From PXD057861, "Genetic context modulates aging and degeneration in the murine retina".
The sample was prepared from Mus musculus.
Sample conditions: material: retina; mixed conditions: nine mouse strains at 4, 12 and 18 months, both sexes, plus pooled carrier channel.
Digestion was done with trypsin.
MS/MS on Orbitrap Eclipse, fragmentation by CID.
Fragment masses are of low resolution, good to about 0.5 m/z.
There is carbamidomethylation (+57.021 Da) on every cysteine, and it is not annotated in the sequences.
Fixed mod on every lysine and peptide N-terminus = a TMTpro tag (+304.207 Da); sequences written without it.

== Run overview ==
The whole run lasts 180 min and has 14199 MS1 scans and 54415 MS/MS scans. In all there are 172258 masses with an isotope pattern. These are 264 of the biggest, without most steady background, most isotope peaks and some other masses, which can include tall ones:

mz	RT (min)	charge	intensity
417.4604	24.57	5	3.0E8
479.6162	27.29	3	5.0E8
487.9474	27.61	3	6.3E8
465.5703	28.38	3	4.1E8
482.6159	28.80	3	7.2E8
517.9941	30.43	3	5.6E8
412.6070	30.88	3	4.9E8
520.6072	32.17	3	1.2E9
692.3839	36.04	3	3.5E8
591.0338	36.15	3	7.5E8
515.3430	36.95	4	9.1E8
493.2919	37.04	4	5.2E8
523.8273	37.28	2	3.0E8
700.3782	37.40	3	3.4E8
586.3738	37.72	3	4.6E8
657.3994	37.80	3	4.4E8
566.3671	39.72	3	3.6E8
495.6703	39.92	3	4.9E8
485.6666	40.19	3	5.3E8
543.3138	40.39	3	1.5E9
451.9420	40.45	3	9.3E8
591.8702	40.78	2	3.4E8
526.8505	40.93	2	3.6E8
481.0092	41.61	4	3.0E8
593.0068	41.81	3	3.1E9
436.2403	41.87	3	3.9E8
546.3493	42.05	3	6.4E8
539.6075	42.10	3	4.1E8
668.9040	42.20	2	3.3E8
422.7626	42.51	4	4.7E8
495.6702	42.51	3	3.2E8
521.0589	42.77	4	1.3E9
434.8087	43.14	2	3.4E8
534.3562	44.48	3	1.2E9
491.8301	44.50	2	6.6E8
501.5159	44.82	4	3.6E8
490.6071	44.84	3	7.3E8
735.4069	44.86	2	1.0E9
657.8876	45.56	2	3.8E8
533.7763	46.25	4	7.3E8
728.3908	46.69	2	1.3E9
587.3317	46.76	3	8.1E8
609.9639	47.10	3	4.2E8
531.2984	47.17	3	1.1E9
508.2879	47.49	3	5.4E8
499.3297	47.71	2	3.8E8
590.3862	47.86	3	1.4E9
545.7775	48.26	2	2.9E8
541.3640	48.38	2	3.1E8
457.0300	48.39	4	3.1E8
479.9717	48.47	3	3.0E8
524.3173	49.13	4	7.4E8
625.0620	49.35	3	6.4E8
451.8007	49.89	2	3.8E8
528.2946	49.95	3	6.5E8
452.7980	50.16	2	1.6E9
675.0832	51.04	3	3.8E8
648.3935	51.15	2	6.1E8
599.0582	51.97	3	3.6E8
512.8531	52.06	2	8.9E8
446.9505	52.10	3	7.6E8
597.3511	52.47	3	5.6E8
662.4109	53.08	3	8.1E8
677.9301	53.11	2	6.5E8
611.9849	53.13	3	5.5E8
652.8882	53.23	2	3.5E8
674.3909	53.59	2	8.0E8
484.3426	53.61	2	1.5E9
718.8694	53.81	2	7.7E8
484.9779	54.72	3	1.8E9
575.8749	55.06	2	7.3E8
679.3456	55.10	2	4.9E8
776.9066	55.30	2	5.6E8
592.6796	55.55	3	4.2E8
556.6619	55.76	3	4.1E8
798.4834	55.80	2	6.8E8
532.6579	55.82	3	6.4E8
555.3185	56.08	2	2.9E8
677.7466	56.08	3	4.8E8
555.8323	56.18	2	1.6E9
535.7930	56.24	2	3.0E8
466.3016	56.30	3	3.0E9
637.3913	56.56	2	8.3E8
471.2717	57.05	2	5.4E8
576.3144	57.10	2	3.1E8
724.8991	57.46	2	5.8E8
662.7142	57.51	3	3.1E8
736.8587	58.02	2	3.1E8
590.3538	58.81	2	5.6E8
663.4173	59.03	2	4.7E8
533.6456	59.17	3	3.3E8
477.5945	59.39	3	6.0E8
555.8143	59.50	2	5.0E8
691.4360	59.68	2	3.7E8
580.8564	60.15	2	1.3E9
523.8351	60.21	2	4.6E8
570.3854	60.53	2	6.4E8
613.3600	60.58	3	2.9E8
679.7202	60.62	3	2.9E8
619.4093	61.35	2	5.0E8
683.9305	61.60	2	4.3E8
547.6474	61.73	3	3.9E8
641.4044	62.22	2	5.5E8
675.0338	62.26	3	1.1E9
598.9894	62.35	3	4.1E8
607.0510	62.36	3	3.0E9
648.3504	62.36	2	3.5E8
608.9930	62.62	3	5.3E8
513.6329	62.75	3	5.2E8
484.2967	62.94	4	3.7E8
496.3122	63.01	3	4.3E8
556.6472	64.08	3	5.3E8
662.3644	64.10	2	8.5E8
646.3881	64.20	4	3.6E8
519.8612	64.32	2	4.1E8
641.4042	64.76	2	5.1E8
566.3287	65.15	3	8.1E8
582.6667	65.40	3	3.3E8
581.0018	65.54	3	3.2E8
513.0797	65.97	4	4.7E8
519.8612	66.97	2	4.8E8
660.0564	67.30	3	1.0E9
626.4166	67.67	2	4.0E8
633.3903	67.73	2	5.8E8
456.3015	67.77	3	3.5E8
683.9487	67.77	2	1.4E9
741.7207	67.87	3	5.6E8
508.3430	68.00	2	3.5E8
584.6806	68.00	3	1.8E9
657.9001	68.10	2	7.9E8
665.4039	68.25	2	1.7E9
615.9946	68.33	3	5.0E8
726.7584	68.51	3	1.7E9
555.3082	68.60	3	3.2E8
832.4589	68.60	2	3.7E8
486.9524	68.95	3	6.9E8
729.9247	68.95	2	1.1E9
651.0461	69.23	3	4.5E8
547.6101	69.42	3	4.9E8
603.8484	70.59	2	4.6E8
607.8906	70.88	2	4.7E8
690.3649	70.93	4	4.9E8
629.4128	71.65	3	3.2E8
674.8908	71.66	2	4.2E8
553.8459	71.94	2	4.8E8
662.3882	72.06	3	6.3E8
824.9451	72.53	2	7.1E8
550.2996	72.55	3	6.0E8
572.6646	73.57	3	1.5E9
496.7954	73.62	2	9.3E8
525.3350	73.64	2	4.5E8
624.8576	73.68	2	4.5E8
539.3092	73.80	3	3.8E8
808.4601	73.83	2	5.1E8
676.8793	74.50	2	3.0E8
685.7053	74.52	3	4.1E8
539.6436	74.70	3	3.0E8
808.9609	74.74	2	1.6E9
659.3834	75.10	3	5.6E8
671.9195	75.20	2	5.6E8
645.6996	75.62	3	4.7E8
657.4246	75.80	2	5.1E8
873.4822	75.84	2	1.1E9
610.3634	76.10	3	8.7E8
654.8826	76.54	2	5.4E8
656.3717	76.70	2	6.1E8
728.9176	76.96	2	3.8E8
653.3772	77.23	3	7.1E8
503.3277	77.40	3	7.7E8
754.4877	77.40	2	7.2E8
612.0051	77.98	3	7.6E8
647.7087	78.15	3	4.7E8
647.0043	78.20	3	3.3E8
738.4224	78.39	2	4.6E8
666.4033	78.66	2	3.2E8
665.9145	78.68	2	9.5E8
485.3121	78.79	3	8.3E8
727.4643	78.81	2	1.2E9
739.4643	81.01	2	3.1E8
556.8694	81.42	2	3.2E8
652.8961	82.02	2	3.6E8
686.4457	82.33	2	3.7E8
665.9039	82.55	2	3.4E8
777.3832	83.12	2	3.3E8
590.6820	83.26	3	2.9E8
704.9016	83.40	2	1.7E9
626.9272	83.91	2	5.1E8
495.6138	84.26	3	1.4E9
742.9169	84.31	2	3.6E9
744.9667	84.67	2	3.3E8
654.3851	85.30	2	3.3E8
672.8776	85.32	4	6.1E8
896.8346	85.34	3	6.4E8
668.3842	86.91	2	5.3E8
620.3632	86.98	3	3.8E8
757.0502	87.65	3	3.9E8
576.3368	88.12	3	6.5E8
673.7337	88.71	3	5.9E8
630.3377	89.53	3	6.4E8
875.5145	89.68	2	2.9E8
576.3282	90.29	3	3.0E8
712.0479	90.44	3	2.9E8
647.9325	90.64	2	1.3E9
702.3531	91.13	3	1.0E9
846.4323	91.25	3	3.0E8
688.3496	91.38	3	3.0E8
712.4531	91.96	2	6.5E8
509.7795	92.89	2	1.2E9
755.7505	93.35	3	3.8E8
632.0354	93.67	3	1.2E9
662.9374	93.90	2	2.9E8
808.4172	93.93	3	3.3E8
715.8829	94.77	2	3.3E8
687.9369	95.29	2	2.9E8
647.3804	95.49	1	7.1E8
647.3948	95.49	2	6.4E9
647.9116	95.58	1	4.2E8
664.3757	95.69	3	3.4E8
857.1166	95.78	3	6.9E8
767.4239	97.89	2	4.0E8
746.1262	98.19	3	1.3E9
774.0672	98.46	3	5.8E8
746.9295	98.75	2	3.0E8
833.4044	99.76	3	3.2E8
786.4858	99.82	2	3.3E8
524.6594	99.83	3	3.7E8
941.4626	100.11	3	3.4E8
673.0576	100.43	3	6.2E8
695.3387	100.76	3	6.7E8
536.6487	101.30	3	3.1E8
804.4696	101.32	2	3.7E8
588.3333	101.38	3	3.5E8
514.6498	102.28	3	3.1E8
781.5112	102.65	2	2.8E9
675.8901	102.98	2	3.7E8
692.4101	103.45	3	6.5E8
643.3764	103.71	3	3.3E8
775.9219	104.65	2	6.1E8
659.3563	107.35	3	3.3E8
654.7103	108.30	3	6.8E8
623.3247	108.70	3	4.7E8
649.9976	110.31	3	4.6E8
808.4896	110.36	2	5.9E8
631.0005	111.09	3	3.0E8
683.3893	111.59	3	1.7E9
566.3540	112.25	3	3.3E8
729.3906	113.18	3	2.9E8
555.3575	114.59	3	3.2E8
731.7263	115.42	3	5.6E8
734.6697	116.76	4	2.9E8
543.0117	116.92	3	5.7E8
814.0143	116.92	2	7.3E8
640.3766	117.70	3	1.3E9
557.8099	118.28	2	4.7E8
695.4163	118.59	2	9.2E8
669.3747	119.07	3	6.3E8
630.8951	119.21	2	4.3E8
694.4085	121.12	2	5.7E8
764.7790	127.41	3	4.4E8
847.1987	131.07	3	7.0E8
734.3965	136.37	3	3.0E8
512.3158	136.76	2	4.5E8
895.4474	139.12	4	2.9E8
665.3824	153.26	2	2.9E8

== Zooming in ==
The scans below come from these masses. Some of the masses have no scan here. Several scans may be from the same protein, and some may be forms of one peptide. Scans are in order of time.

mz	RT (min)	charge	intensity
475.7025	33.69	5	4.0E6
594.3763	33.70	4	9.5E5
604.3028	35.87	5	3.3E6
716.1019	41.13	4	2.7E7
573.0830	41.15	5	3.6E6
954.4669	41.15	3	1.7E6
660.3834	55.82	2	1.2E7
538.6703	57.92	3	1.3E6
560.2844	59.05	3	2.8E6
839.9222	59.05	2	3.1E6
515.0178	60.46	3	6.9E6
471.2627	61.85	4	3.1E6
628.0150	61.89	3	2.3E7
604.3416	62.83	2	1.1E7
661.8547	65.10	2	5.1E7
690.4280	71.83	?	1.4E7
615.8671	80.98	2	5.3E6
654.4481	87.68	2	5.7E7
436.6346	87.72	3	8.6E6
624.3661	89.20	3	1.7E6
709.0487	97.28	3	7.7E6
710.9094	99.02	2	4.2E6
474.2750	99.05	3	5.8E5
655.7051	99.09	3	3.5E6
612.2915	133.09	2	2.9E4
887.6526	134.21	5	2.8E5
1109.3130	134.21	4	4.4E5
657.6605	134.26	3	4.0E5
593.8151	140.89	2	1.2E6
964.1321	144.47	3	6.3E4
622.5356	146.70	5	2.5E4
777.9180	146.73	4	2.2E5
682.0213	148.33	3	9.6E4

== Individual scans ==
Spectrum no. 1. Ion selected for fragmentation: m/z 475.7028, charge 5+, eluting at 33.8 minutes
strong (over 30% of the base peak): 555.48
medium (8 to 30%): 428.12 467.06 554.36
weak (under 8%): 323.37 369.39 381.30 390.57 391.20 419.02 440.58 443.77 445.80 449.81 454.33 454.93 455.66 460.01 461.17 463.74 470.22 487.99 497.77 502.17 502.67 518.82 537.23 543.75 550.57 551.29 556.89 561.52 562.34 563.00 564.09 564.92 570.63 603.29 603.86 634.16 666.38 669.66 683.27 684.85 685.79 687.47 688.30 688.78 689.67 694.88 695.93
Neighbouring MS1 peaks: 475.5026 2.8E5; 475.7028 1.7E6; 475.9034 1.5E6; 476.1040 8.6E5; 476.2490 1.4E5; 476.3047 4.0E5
Proposed sequence: KKPNATRPVTPPR
Confidence in the match: very likely, 95%
Ions assigned: 551.29 y5-H2O, 666.38 y6

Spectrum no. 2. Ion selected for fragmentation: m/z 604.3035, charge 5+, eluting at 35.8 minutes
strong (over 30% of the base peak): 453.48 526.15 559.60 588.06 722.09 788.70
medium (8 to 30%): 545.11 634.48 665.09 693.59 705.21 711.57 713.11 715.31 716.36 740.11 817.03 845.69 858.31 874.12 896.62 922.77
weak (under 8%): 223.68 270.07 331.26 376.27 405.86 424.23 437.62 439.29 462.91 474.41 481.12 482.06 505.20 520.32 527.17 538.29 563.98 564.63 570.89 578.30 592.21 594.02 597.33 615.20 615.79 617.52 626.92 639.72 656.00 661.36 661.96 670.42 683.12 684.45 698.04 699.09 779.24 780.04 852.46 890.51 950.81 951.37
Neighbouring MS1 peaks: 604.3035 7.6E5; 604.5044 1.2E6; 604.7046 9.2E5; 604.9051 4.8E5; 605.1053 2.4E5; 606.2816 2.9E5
Proposed sequence: APKPDGPGGGPGGSHMGGNYGDDRR
Confidence in the match: near certain, 99%
Ions assigned: 331.26 y2, 376.27 b1, 453.48 b3++, 526.15 y15+++, 545.11 y16+++, 559.60 b5++, 588.06 b6++, 634.48 y20+++, 665.09 b8++, 693.59 b9++, 705.21 y22+++, 711.57 y13++, 722.09 b10++, 740.11 y14++, 788.70 y15++, 817.03 y16++, 845.69 y17++, 858.31 b22+++, 874.12 y18++, 896.62 b23+++, 922.77 y19++

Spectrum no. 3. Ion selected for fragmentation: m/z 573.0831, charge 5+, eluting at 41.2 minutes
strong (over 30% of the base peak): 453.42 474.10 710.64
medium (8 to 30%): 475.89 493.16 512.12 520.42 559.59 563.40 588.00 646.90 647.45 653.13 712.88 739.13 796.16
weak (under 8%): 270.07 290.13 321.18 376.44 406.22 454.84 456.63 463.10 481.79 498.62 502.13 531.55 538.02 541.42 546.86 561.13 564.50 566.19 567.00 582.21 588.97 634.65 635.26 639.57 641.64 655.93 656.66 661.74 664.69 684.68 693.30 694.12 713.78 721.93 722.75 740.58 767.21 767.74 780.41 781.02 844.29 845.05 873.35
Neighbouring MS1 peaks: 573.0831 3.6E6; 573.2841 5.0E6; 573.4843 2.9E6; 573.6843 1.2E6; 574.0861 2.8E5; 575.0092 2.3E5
Relative to scan 2, this peptide measures about 156.10 Da lighter. The peaks in common include scan 2's b3++, b5++ and b6++. Shifted by that mass, divided by the ion's charge: that scan's y15++ to 710.64 (y14++ here), y15+++ to 474.10 (y14+++ here), y19++ to 844.29 (y18++ here).
Proposed sequence: APKPDGPGGGPGGSHMGGNYGDDR
Confidence in the match: near certain, 99%
Ions assigned: 290.13 y2, 453.42 b3++, 474.10 y14+++, 512.12 y16+++, 559.59 b5++, 563.40 y18+++, 588.00 b6++, 710.64 y14++, 739.13 y15++ or y6, 796.16 y17++ or y7, 844.29 y18++

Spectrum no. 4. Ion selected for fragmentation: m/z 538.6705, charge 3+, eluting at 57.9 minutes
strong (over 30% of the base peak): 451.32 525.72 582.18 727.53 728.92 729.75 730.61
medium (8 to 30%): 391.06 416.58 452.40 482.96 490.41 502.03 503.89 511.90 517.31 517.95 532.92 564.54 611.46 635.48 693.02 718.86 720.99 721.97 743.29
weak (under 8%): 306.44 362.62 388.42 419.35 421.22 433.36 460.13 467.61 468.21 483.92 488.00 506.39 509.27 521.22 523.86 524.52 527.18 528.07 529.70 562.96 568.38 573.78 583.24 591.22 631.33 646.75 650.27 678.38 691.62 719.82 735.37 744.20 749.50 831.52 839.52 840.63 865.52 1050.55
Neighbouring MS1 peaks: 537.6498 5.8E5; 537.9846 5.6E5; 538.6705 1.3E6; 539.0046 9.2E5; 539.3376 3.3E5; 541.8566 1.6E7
Proposed sequence: RGAYLNALK
Confidence in the match: very likely, 95%
Ions assigned: 451.32 y1, 452.40 y1 iso1, 490.41 b6++ or a2, 525.72 b7++, 532.92 p-H2O+++, 564.54 y2, 582.18 b8++, 635.48 y3, 749.50 y4, 865.52 b5, 1050.55 b7

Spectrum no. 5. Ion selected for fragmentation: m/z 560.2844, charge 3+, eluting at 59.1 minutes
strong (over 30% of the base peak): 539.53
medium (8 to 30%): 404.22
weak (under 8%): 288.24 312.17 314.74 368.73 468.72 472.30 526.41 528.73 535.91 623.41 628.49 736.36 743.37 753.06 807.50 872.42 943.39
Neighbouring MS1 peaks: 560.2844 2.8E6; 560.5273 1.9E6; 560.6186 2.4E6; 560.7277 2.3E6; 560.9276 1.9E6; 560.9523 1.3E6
Proposed sequence: SCALAEDPQDLR
Confidence in the match: near certain, 99%
Ions assigned: 288.24 y2, 368.73 b4++, 404.22 b5++, 468.72 b6++, 472.30 y8++, 526.41 b7++, 623.41 b3, 628.49 y5, 736.36 b4, 743.37 y6, 807.50 b5, 872.42 y7, 943.39 y8

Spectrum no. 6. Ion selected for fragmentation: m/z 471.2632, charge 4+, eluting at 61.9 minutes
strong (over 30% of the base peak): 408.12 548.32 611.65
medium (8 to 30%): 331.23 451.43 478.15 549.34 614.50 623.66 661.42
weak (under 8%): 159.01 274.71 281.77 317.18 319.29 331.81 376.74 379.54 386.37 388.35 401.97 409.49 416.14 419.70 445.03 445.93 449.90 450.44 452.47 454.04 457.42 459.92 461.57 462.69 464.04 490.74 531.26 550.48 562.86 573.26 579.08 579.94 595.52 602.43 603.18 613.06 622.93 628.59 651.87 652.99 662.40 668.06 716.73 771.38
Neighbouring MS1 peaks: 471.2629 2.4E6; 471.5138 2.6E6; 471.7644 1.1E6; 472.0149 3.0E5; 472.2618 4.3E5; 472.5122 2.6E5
Proposed sequence: AGDLPDRDTWK
Confidence in the match: near certain, 99%
Ions assigned: 159.01 imm W, 319.29 y2++, 331.23 b4++ or y5-H2O+++, 408.12 y7+++, 451.43 y1, 452.47 y1 iso1, 548.32 b3, 549.34 b3 iso1, 562.86 y6++, 611.65 y7++, 614.50 b9-H2O++, 623.66 b9++, 661.42 b4, 662.40 b4 iso1

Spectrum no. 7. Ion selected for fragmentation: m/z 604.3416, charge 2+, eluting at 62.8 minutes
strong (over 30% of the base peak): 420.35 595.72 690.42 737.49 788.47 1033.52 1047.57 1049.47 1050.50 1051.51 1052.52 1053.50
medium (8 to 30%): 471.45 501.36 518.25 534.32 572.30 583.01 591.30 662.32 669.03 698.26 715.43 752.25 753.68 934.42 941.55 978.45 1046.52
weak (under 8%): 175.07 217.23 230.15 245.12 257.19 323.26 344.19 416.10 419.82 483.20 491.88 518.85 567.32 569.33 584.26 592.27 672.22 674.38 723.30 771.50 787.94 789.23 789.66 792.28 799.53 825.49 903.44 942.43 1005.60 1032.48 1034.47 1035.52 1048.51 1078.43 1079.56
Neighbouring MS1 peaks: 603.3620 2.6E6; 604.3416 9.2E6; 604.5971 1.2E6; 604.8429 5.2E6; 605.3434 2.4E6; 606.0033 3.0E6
Proposed sequence: DNGVPFVR
Confidence in the match: near certain, 99%
Ions assigned: 175.07 y1, 257.19 y2-NH3, 420.35 b1, 501.36 y4-NH3, 518.25 y4, 534.32 b2, 591.30 b3, 592.27 b3 iso1, 595.72 p-H2O++, 674.38 y6, 690.42 b4, 771.50 y7-NH3, 788.47 y7, 934.42 b6, 1005.60 a7, 1033.52 b7, 1034.47 b7 iso1

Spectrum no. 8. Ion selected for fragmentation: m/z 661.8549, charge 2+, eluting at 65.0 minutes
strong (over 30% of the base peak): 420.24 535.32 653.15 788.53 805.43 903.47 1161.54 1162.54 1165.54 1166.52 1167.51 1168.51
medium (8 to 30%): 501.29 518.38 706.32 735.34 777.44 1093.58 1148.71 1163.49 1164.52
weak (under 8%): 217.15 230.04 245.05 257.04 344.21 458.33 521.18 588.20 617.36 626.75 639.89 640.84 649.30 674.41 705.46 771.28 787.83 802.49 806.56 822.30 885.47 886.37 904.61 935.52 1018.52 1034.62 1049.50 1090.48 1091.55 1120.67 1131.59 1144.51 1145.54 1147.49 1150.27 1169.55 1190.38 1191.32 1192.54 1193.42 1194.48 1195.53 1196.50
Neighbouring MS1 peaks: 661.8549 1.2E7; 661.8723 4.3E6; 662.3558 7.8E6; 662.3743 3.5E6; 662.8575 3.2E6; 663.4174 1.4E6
Relative to scan 7, this peptide measures about 115.03 Da heavier. Recurring here: scan 7's b1, y4, y6 and y7. Moved by the same mass: that scan's b2 to 649.30 (b3 here), b3 to 706.32 (b4 here), b4 to 805.43 (b5 here), b6 to 1049.50 (b7 here), b7 to 1148.71 (b8 here).
Proposed sequence: DDNGVPFVR
Confidence in the match: near certain, 99%
Ions assigned: 420.24 b1, 501.29 y4-NH3, 518.38 y4, 535.32 b2, 617.36 y5, 649.30 b3, 653.15 p-H2O++, 674.41 y6, 706.32 b4, 777.44 a5, 788.53 y7, 805.43 b5, 806.56 b5 iso1, 886.37 y8-NH3, 903.47 y8, 904.61 y8 iso1, 1049.50 b7, 1131.59 b8-NH3, 1148.71 b8

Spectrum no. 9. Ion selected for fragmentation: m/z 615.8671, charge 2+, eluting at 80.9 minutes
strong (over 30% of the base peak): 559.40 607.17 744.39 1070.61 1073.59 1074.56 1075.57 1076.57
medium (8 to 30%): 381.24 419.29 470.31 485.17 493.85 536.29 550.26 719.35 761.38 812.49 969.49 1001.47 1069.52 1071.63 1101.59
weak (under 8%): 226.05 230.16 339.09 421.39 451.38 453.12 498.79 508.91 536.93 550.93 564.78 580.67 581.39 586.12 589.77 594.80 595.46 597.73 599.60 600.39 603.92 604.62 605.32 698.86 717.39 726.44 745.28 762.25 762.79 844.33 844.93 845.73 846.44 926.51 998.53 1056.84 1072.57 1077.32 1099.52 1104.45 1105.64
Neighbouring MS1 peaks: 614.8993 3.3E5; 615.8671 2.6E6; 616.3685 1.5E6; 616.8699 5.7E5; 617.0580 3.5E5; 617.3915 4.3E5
Proposed sequence: NWRPQLL
Confidence in the match: very likely, 95%
Ions assigned: 419.29 b1, 470.31 y4, 493.85 b5++, 550.26 b6++, 605.32 b2, 607.17 p-H2O++, 744.39 b3-NH3, 745.28 b3-NH3 iso1, 761.38 b3, 762.25 b3 iso1, 812.49 y6, 969.49 b5-NH3, 1099.52 b6

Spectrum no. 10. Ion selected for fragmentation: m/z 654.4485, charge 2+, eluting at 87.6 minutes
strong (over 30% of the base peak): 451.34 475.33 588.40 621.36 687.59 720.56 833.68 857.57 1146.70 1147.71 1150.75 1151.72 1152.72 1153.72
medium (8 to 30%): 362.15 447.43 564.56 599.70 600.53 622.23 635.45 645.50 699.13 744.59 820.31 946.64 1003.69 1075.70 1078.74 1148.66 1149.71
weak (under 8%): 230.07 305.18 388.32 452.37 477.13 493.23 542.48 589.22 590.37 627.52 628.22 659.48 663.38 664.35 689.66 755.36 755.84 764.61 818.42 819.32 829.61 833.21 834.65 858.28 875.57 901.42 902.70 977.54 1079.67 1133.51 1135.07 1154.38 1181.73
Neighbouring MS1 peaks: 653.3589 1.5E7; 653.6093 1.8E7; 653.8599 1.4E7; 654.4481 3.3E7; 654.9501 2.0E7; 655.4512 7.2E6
Proposed sequence: GILVGIK
Confidence in the match: near certain, 99%
Ions assigned: 362.15 b1, 447.43 a2, 451.34 y1, 452.37 y1 iso1, 475.33 b2, 564.56 y2, 588.40 b3, 589.22 b3 iso1, 621.36 y3, 622.23 y3 iso1, 645.50 p-H2O++, 659.48 a4, 687.59 b4, 720.56 y4, 744.59 b5, 829.61 a6, 833.68 y5, 834.65 y5 iso1, 857.57 b6, 946.64 y6

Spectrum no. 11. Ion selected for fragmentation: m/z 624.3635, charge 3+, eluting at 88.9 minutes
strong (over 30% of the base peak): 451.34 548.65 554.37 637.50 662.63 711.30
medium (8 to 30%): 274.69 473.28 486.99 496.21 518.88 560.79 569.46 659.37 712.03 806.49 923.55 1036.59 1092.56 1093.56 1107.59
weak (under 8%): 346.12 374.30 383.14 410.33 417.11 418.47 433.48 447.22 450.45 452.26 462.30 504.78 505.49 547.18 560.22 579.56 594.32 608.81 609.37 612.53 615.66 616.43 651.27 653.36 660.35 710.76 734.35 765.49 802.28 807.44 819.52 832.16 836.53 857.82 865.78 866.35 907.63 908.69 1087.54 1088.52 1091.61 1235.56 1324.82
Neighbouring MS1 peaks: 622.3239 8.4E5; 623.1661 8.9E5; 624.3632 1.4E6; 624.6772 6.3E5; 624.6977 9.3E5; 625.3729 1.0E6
Proposed sequence: QLLFTTEDAPK
Confidence in the match: near certain, 98%
Ions assigned: 274.69 y2++, 451.34 y1, 452.26 y1 iso1, 504.78 b6++, 548.65 y2, 560.79 b7-H2O++ or b7-NH3++, 569.46 b7++, 659.37 b3, 660.35 b3 iso1, 662.63 b9++, 711.30 b10++, 734.35 y4, 806.49 b4, 807.44 b4 iso1, 907.63 b5, 908.69 b5 iso1

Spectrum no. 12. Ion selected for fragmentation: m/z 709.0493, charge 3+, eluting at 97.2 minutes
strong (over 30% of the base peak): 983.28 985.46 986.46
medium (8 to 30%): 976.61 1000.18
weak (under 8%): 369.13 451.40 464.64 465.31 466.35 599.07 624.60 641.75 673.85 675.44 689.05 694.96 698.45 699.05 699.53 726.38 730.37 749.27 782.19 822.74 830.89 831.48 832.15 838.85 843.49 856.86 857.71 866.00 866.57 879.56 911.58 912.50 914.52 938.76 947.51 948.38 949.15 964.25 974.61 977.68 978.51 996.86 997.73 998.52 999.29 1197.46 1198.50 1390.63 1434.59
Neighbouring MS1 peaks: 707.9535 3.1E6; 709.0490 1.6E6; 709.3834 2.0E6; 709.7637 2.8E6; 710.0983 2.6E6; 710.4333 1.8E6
Proposed sequence: CPLPRPWALTFSYGR
Confidence in the match: very likely, 90%
Ions assigned: 675.44 b3, 749.27 b10++, 830.89 y14++, 843.49 y7, 866.00 b12++, 911.58 b5-NH3, 912.50 b5-NH3 iso1, 914.52 y8, 997.73 a6, 1197.46 y10, 1198.50 y10 iso1

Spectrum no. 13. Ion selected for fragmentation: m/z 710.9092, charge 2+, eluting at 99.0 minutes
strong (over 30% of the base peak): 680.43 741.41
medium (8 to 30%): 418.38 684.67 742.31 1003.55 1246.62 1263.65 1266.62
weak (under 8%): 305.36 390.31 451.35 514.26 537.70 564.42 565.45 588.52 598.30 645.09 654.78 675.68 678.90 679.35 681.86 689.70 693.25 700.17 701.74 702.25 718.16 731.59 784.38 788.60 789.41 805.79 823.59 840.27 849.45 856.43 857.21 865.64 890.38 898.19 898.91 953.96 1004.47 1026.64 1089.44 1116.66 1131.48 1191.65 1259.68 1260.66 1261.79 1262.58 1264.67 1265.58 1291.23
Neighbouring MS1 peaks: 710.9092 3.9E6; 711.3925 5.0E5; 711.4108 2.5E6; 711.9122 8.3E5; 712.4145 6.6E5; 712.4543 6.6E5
Proposed sequence: LFDPIIQDR
Confidence in the match: near certain, 99%
Ions assigned: 390.31 a1, 418.38 b1, 565.45 b2, 680.43 b3, 741.41 y6, 742.31 y6 iso1, 856.43 y7, 890.38 b5, 1003.55 y8 or b6, 1246.62 b8

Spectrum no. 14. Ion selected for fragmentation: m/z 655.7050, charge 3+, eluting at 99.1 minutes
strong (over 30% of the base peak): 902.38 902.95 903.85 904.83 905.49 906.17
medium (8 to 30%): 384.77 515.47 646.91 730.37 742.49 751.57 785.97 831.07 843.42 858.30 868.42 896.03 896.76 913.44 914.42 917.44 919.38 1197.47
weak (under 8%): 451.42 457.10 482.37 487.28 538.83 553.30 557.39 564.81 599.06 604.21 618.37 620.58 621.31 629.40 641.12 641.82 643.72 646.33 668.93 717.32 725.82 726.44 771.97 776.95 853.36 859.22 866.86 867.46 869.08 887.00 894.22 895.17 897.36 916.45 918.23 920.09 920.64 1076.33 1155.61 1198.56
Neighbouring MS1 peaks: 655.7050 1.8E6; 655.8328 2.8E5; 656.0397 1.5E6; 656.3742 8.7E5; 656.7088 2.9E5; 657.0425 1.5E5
Compared with scan 12, this peptide measures about 160.03 Da lighter. The peaks in common include that scan's y7 and y10. Moved by the same mass, divided by the ion's charge: scan 12's b3 to 515.47 (b2 here), b12++ to 785.97 (b11++ here).
Proposed sequence: PLPRPWALTFSYGR
Confidence in the match: near certain, 99%
Ions assigned: 384.77 b4++, 487.28 a2, 515.47 b2, 618.37 b8++, 629.40 y5, 725.82 y12++, 730.37 y6, 742.49 b10++, 785.97 b11++, 843.42 y7, 867.46 b12++, 896.03 b13++, 1197.47 y10, 1198.56 y10 iso1

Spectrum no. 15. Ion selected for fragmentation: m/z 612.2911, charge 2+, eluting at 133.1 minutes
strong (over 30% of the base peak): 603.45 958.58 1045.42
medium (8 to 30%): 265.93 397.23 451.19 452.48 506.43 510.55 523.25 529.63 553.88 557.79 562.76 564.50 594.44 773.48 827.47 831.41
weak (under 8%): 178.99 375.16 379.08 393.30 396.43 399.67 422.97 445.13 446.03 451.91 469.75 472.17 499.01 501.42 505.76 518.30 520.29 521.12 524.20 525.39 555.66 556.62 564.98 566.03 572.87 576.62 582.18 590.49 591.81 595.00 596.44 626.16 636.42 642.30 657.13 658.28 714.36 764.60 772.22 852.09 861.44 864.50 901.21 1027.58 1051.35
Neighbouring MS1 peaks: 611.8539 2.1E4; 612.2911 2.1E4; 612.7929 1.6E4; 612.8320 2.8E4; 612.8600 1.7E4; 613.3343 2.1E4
Proposed sequence: FDFLMSC
Confidence in the match: near certain, 99%
Ions assigned: 178.99 y1, 265.93 y2, 379.08 y3-H2O, 397.23 y3, 452.48 b1, 603.45 p-H2O++, 714.36 b3, 772.22 y6, 827.47 b4, 958.58 b5, 1027.58 b6-H2O, 1045.42 b6

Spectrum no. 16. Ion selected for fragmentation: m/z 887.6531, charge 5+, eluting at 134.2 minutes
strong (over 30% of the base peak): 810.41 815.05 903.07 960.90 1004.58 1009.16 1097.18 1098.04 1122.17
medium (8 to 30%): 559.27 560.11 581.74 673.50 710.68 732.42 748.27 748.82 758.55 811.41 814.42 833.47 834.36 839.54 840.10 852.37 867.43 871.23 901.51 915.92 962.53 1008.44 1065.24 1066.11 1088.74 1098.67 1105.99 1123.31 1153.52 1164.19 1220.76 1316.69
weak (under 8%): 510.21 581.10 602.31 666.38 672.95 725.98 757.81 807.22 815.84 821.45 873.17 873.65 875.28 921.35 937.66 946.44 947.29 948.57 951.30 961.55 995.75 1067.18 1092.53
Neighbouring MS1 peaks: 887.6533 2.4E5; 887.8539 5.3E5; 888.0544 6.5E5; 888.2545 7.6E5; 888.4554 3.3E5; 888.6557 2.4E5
Proposed sequence: IMRPTDVPDQGLLCDLLWSDPDKDVLGWGENDR
Confidence in the match: near certain, 98%
Ions assigned: 559.27 b7++, 757.81 b11++, 807.22 y18+++, 814.42 b12++, 833.47 y7, 871.23 b13++, 903.07 y13++, 946.44 y8, 960.90 y14++, 1008.44 b15++, 1065.24 b16++, 1097.18 y16++, 1153.52 y17++

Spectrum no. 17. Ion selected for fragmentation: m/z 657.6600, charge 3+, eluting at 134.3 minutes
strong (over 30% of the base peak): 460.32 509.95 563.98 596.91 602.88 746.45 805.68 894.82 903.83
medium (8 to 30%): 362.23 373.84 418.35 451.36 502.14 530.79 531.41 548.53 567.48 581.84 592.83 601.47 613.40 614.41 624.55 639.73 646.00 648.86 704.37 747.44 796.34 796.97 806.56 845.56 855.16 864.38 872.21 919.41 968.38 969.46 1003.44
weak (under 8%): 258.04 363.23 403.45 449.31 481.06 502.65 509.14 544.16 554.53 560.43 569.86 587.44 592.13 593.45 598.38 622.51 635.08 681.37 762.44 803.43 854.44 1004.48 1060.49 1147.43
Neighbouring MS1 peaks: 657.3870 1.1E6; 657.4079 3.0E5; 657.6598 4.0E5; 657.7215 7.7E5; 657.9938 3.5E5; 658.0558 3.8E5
Proposed sequence: LLQSPCPFCDSPVF
Confidence in the match: very likely, 90%
Ions assigned: 362.23 y3, 363.23 y3 iso1, 373.84 b4++, 418.35 b1, 449.31 y4, 531.41 b2, 563.98 y5, 624.55 b8++, 704.37 b9++, 746.45 b4, 747.44 b4 iso1, 796.34 b11-H2O++, 805.68 b11++, 894.82 b13-H2O++, 903.83 b13++, 968.38 y8, 1003.44 b6, 1004.48 b6 iso1

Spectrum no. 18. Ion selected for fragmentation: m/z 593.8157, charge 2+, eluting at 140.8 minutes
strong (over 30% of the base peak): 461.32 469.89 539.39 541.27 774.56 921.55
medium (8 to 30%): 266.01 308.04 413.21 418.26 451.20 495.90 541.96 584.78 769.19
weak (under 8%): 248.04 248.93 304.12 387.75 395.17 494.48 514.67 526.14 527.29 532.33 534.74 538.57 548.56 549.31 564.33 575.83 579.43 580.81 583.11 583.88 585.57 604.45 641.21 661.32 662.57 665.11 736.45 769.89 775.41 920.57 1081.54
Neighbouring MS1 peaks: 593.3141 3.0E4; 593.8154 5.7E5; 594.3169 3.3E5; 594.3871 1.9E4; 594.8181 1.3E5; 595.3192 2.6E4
Proposed sequence: LWGLFCS
Confidence in the match: near certain, 99%
Ions assigned: 248.04 y2-H2O, 266.01 y2, 395.17 y3-H2O, 413.21 y3, 418.26 b1, 583.11 y5, 584.78 p-H2O++, 604.45 b2, 661.32 b3, 769.19 y6, 774.56 b4, 775.41 b4 iso1, 921.55 b5

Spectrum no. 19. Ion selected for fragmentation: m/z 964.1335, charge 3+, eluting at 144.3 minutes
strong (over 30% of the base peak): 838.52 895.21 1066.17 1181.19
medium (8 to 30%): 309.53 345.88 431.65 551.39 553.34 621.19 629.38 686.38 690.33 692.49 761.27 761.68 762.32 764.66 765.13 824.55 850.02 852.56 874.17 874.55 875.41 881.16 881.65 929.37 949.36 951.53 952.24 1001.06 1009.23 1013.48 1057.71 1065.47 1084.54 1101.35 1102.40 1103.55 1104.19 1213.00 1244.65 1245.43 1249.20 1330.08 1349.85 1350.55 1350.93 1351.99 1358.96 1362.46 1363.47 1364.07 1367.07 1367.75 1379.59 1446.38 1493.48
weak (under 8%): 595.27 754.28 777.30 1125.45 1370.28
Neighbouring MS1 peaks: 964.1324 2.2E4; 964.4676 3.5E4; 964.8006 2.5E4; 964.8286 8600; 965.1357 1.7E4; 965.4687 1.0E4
Proposed sequence: NRN(deam)GDENYMEFLEVLTEQLDR
Confidence in the match: very likely, 85%
Other possibilities: N(deam)RNGDENYMEFLEVLTEQLDR (long shot, 10%)
Same sequence; the site is what is uncertain.
Ions assigned (best match): 345.88 b3++, 431.65 b5++, 553.34 b7++, 690.33 b3, 761.27 y6, 765.13 b10++, 838.52 b11++, 874.55 y7, 895.21 b12++, 1009.23 b14++, 1065.47 b15++, 1084.54 y9-H2O, 1101.35 y18++, 1244.65 b18++, 1349.85 b20-H2O++, 1358.96 b20++

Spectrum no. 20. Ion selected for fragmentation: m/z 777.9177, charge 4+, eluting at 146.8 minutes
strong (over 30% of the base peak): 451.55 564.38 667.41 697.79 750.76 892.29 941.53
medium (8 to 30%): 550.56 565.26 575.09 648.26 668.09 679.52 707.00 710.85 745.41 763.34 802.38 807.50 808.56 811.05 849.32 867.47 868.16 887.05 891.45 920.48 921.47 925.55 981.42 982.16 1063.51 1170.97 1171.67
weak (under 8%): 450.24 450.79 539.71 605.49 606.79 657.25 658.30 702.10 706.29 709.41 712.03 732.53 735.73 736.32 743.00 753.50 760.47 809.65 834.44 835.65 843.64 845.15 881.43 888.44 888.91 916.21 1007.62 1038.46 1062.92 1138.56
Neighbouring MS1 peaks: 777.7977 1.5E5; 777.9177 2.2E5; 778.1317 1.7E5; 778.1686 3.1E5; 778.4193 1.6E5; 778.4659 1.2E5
Proposed sequence: ATGATQQDANASSLLDIYSFWLK
Confidence in the match: very likely, 90%
Ions assigned: 451.55 y1, 564.38 y2, 565.26 y2 iso1, 605.49 b4, 667.41 b11++, 745.41 y9++ or b13-H2O++, 750.76 y3, 811.05 b14++, 845.15 y11++, 888.91 y12++, 981.42 y14++, 1063.51 b18++, 1138.56 y17++

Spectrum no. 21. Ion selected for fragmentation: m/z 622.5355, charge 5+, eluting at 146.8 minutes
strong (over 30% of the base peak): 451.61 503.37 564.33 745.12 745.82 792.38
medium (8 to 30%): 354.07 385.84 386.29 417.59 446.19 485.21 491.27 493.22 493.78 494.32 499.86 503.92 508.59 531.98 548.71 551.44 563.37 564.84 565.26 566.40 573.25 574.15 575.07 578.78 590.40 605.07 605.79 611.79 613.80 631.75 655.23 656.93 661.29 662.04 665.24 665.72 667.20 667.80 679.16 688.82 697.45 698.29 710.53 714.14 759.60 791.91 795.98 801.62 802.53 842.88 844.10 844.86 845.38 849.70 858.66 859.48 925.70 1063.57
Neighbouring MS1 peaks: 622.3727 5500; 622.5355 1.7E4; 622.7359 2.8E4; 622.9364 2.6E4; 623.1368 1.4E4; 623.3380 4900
Proposed sequence: ATGATQQDANASSLLDIYSFWLK
Confidence in the match: very likely, 90%
Ions assigned: 451.61 y1, 564.33 y2, 745.12 y9++

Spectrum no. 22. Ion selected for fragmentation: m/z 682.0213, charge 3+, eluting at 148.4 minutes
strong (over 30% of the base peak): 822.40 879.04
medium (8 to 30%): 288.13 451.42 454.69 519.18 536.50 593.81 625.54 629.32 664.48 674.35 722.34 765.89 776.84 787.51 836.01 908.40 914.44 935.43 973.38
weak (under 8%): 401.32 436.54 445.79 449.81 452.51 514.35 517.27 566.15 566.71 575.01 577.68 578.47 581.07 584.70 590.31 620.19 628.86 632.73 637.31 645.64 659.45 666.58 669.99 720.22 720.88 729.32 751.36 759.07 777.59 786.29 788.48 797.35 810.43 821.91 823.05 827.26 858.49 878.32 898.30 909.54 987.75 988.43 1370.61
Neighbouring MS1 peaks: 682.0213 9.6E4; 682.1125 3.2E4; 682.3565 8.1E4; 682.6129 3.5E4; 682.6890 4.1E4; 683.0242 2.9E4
Proposed sequence: GSASDWYDALCILLR
Confidence in the match: very likely, 90%
Ions assigned: 288.13 y2, 401.32 y3, 454.69 b6++, 514.35 y4, 536.50 b7++, 584.70 b8-H2O++, 593.81 b8++, 629.32 b9++, 674.35 y5, 722.34 b5, 765.89 b11++, 787.51 y6, 788.48 y6 iso1, 822.40 b12++, 858.49 y7, 879.04 b13++, 908.40 b6, 909.54 b6 iso1, 935.43 b14++, 973.38 y8, 1370.61 b10

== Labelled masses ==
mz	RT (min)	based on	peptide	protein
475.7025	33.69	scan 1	KKPNATRPVTPPR	Ppp1cc
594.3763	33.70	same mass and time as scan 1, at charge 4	KKPNATRPVTPPR	Ppp1cc
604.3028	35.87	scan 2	APKPDGPGGGPGGSHMGGNYGDDRR	Fus
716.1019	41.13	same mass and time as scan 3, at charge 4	APKPDGPGGGPGGSHMGGNYGDDR	Fus
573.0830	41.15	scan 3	APKPDGPGGGPGGSHMGGNYGDDR	Fus
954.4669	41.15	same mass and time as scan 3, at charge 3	APKPDGPGGGPGGSHMGGNYGDDR	Fus
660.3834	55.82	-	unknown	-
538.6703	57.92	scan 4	RGAYLNALK	Usp9x
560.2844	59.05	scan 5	SCALAEDPQDLR	Ccar1
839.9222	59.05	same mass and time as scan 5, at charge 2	SCALAEDPQDLR	Ccar1
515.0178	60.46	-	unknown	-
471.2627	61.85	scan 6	AGDLPDRDTWK	Slc6a1
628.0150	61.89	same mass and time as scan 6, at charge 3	AGDLPDRDTWK	Slc6a1
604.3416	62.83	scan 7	DNGVPFVR	Aldoc
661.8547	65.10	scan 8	DDNGVPFVR	Aldoc
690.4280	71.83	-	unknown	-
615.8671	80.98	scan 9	NWRPQLL	Slc12a5 (or a close relative)
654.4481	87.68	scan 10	GILVGIK	Aldoc (or a close relative)
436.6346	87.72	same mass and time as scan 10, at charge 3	GILVGIK	Aldoc (or a close relative)
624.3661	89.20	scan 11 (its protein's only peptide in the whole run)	QLLFTTEDAPK	Sfxn4 (rests on one peptide)
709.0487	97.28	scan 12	CPLPRPWALTFSYGR	Aldoc
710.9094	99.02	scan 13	LFDPIIQDR	Ckm
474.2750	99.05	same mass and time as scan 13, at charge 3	LFDPIIQDR	Ckm
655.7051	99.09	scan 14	PLPRPWALTFSYGR	Aldoc
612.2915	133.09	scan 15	FDFLMSC	Slc6a1
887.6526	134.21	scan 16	IMRPTDVPDQGLLCDLLWSDPDKDVLGWGENDR	Ppp1cc
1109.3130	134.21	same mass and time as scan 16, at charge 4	IMRPTDVPDQGLLCDLLWSDPDKDVLGWGENDR	Ppp1cc
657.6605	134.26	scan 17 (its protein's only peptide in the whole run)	LLQSPCPFCDSPVF	Gtf3c4 (rests on one peptide)
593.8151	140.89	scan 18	LWGLFCS	Slc12a5
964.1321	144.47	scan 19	NRN(deam)GDENYMEFLEVLTEQLDR (site uncertain)	Slc12a5
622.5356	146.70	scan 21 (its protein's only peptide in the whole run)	ATGATQQDANASSLLDIYSFWLK	EG331392 protein (B2RQA0) (rests on one peptide)
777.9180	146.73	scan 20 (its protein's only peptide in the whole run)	ATGATQQDANASSLLDIYSFWLK	EG331392 protein (B2RQA0) (rests on one peptide)
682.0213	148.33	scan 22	GSASDWYDALCILLR	Usp9x

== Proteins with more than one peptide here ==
- Scans 1 and 16: 2 peptides of Serine/threonine-protein phosphatase PP1-gamma catalytic subunit (Ppp1cc, P63087). These scans cover residues 189-221 and 302-314 of its 323 residues.
- Scans 2 and 3: 2 peptides of RNA-binding protein FUS (Fus, P56959). These scans cover residues 442-466 of its 518 residues.
- Scans 4 and 22: 2 peptides of Ubiquitin carboxyl-terminal hydrolase 9X (Usp9x, P70398). These scans cover residues 1145-1153 and 2065-2079 of its 2559 residues.
- Scans 6 and 15: 2 peptides of Sodium- and chloride-dependent GABA transporter 1 (Slc6a1, P31648). These scans cover residues 38-48 and 51-57 of its 599 residues.
- Scans 7, 8, 10, 12 and 14: 5 peptides of Fructose-bisphosphate aldolase C (Aldoc, P05063). These scans cover residues 88-96, 102-108 and 290-304 of its 363 residues. 1 of the peptides could also come from a close relative.
- Scans 9, 18 and 19: 3 peptides of Solute carrier family 12 member 5 (Slc12a5, Q91V14). These scans cover residues 340-346, 692-698 and 1102-1122 of its 1138 residues. 1 of the peptides could also come from a close relative.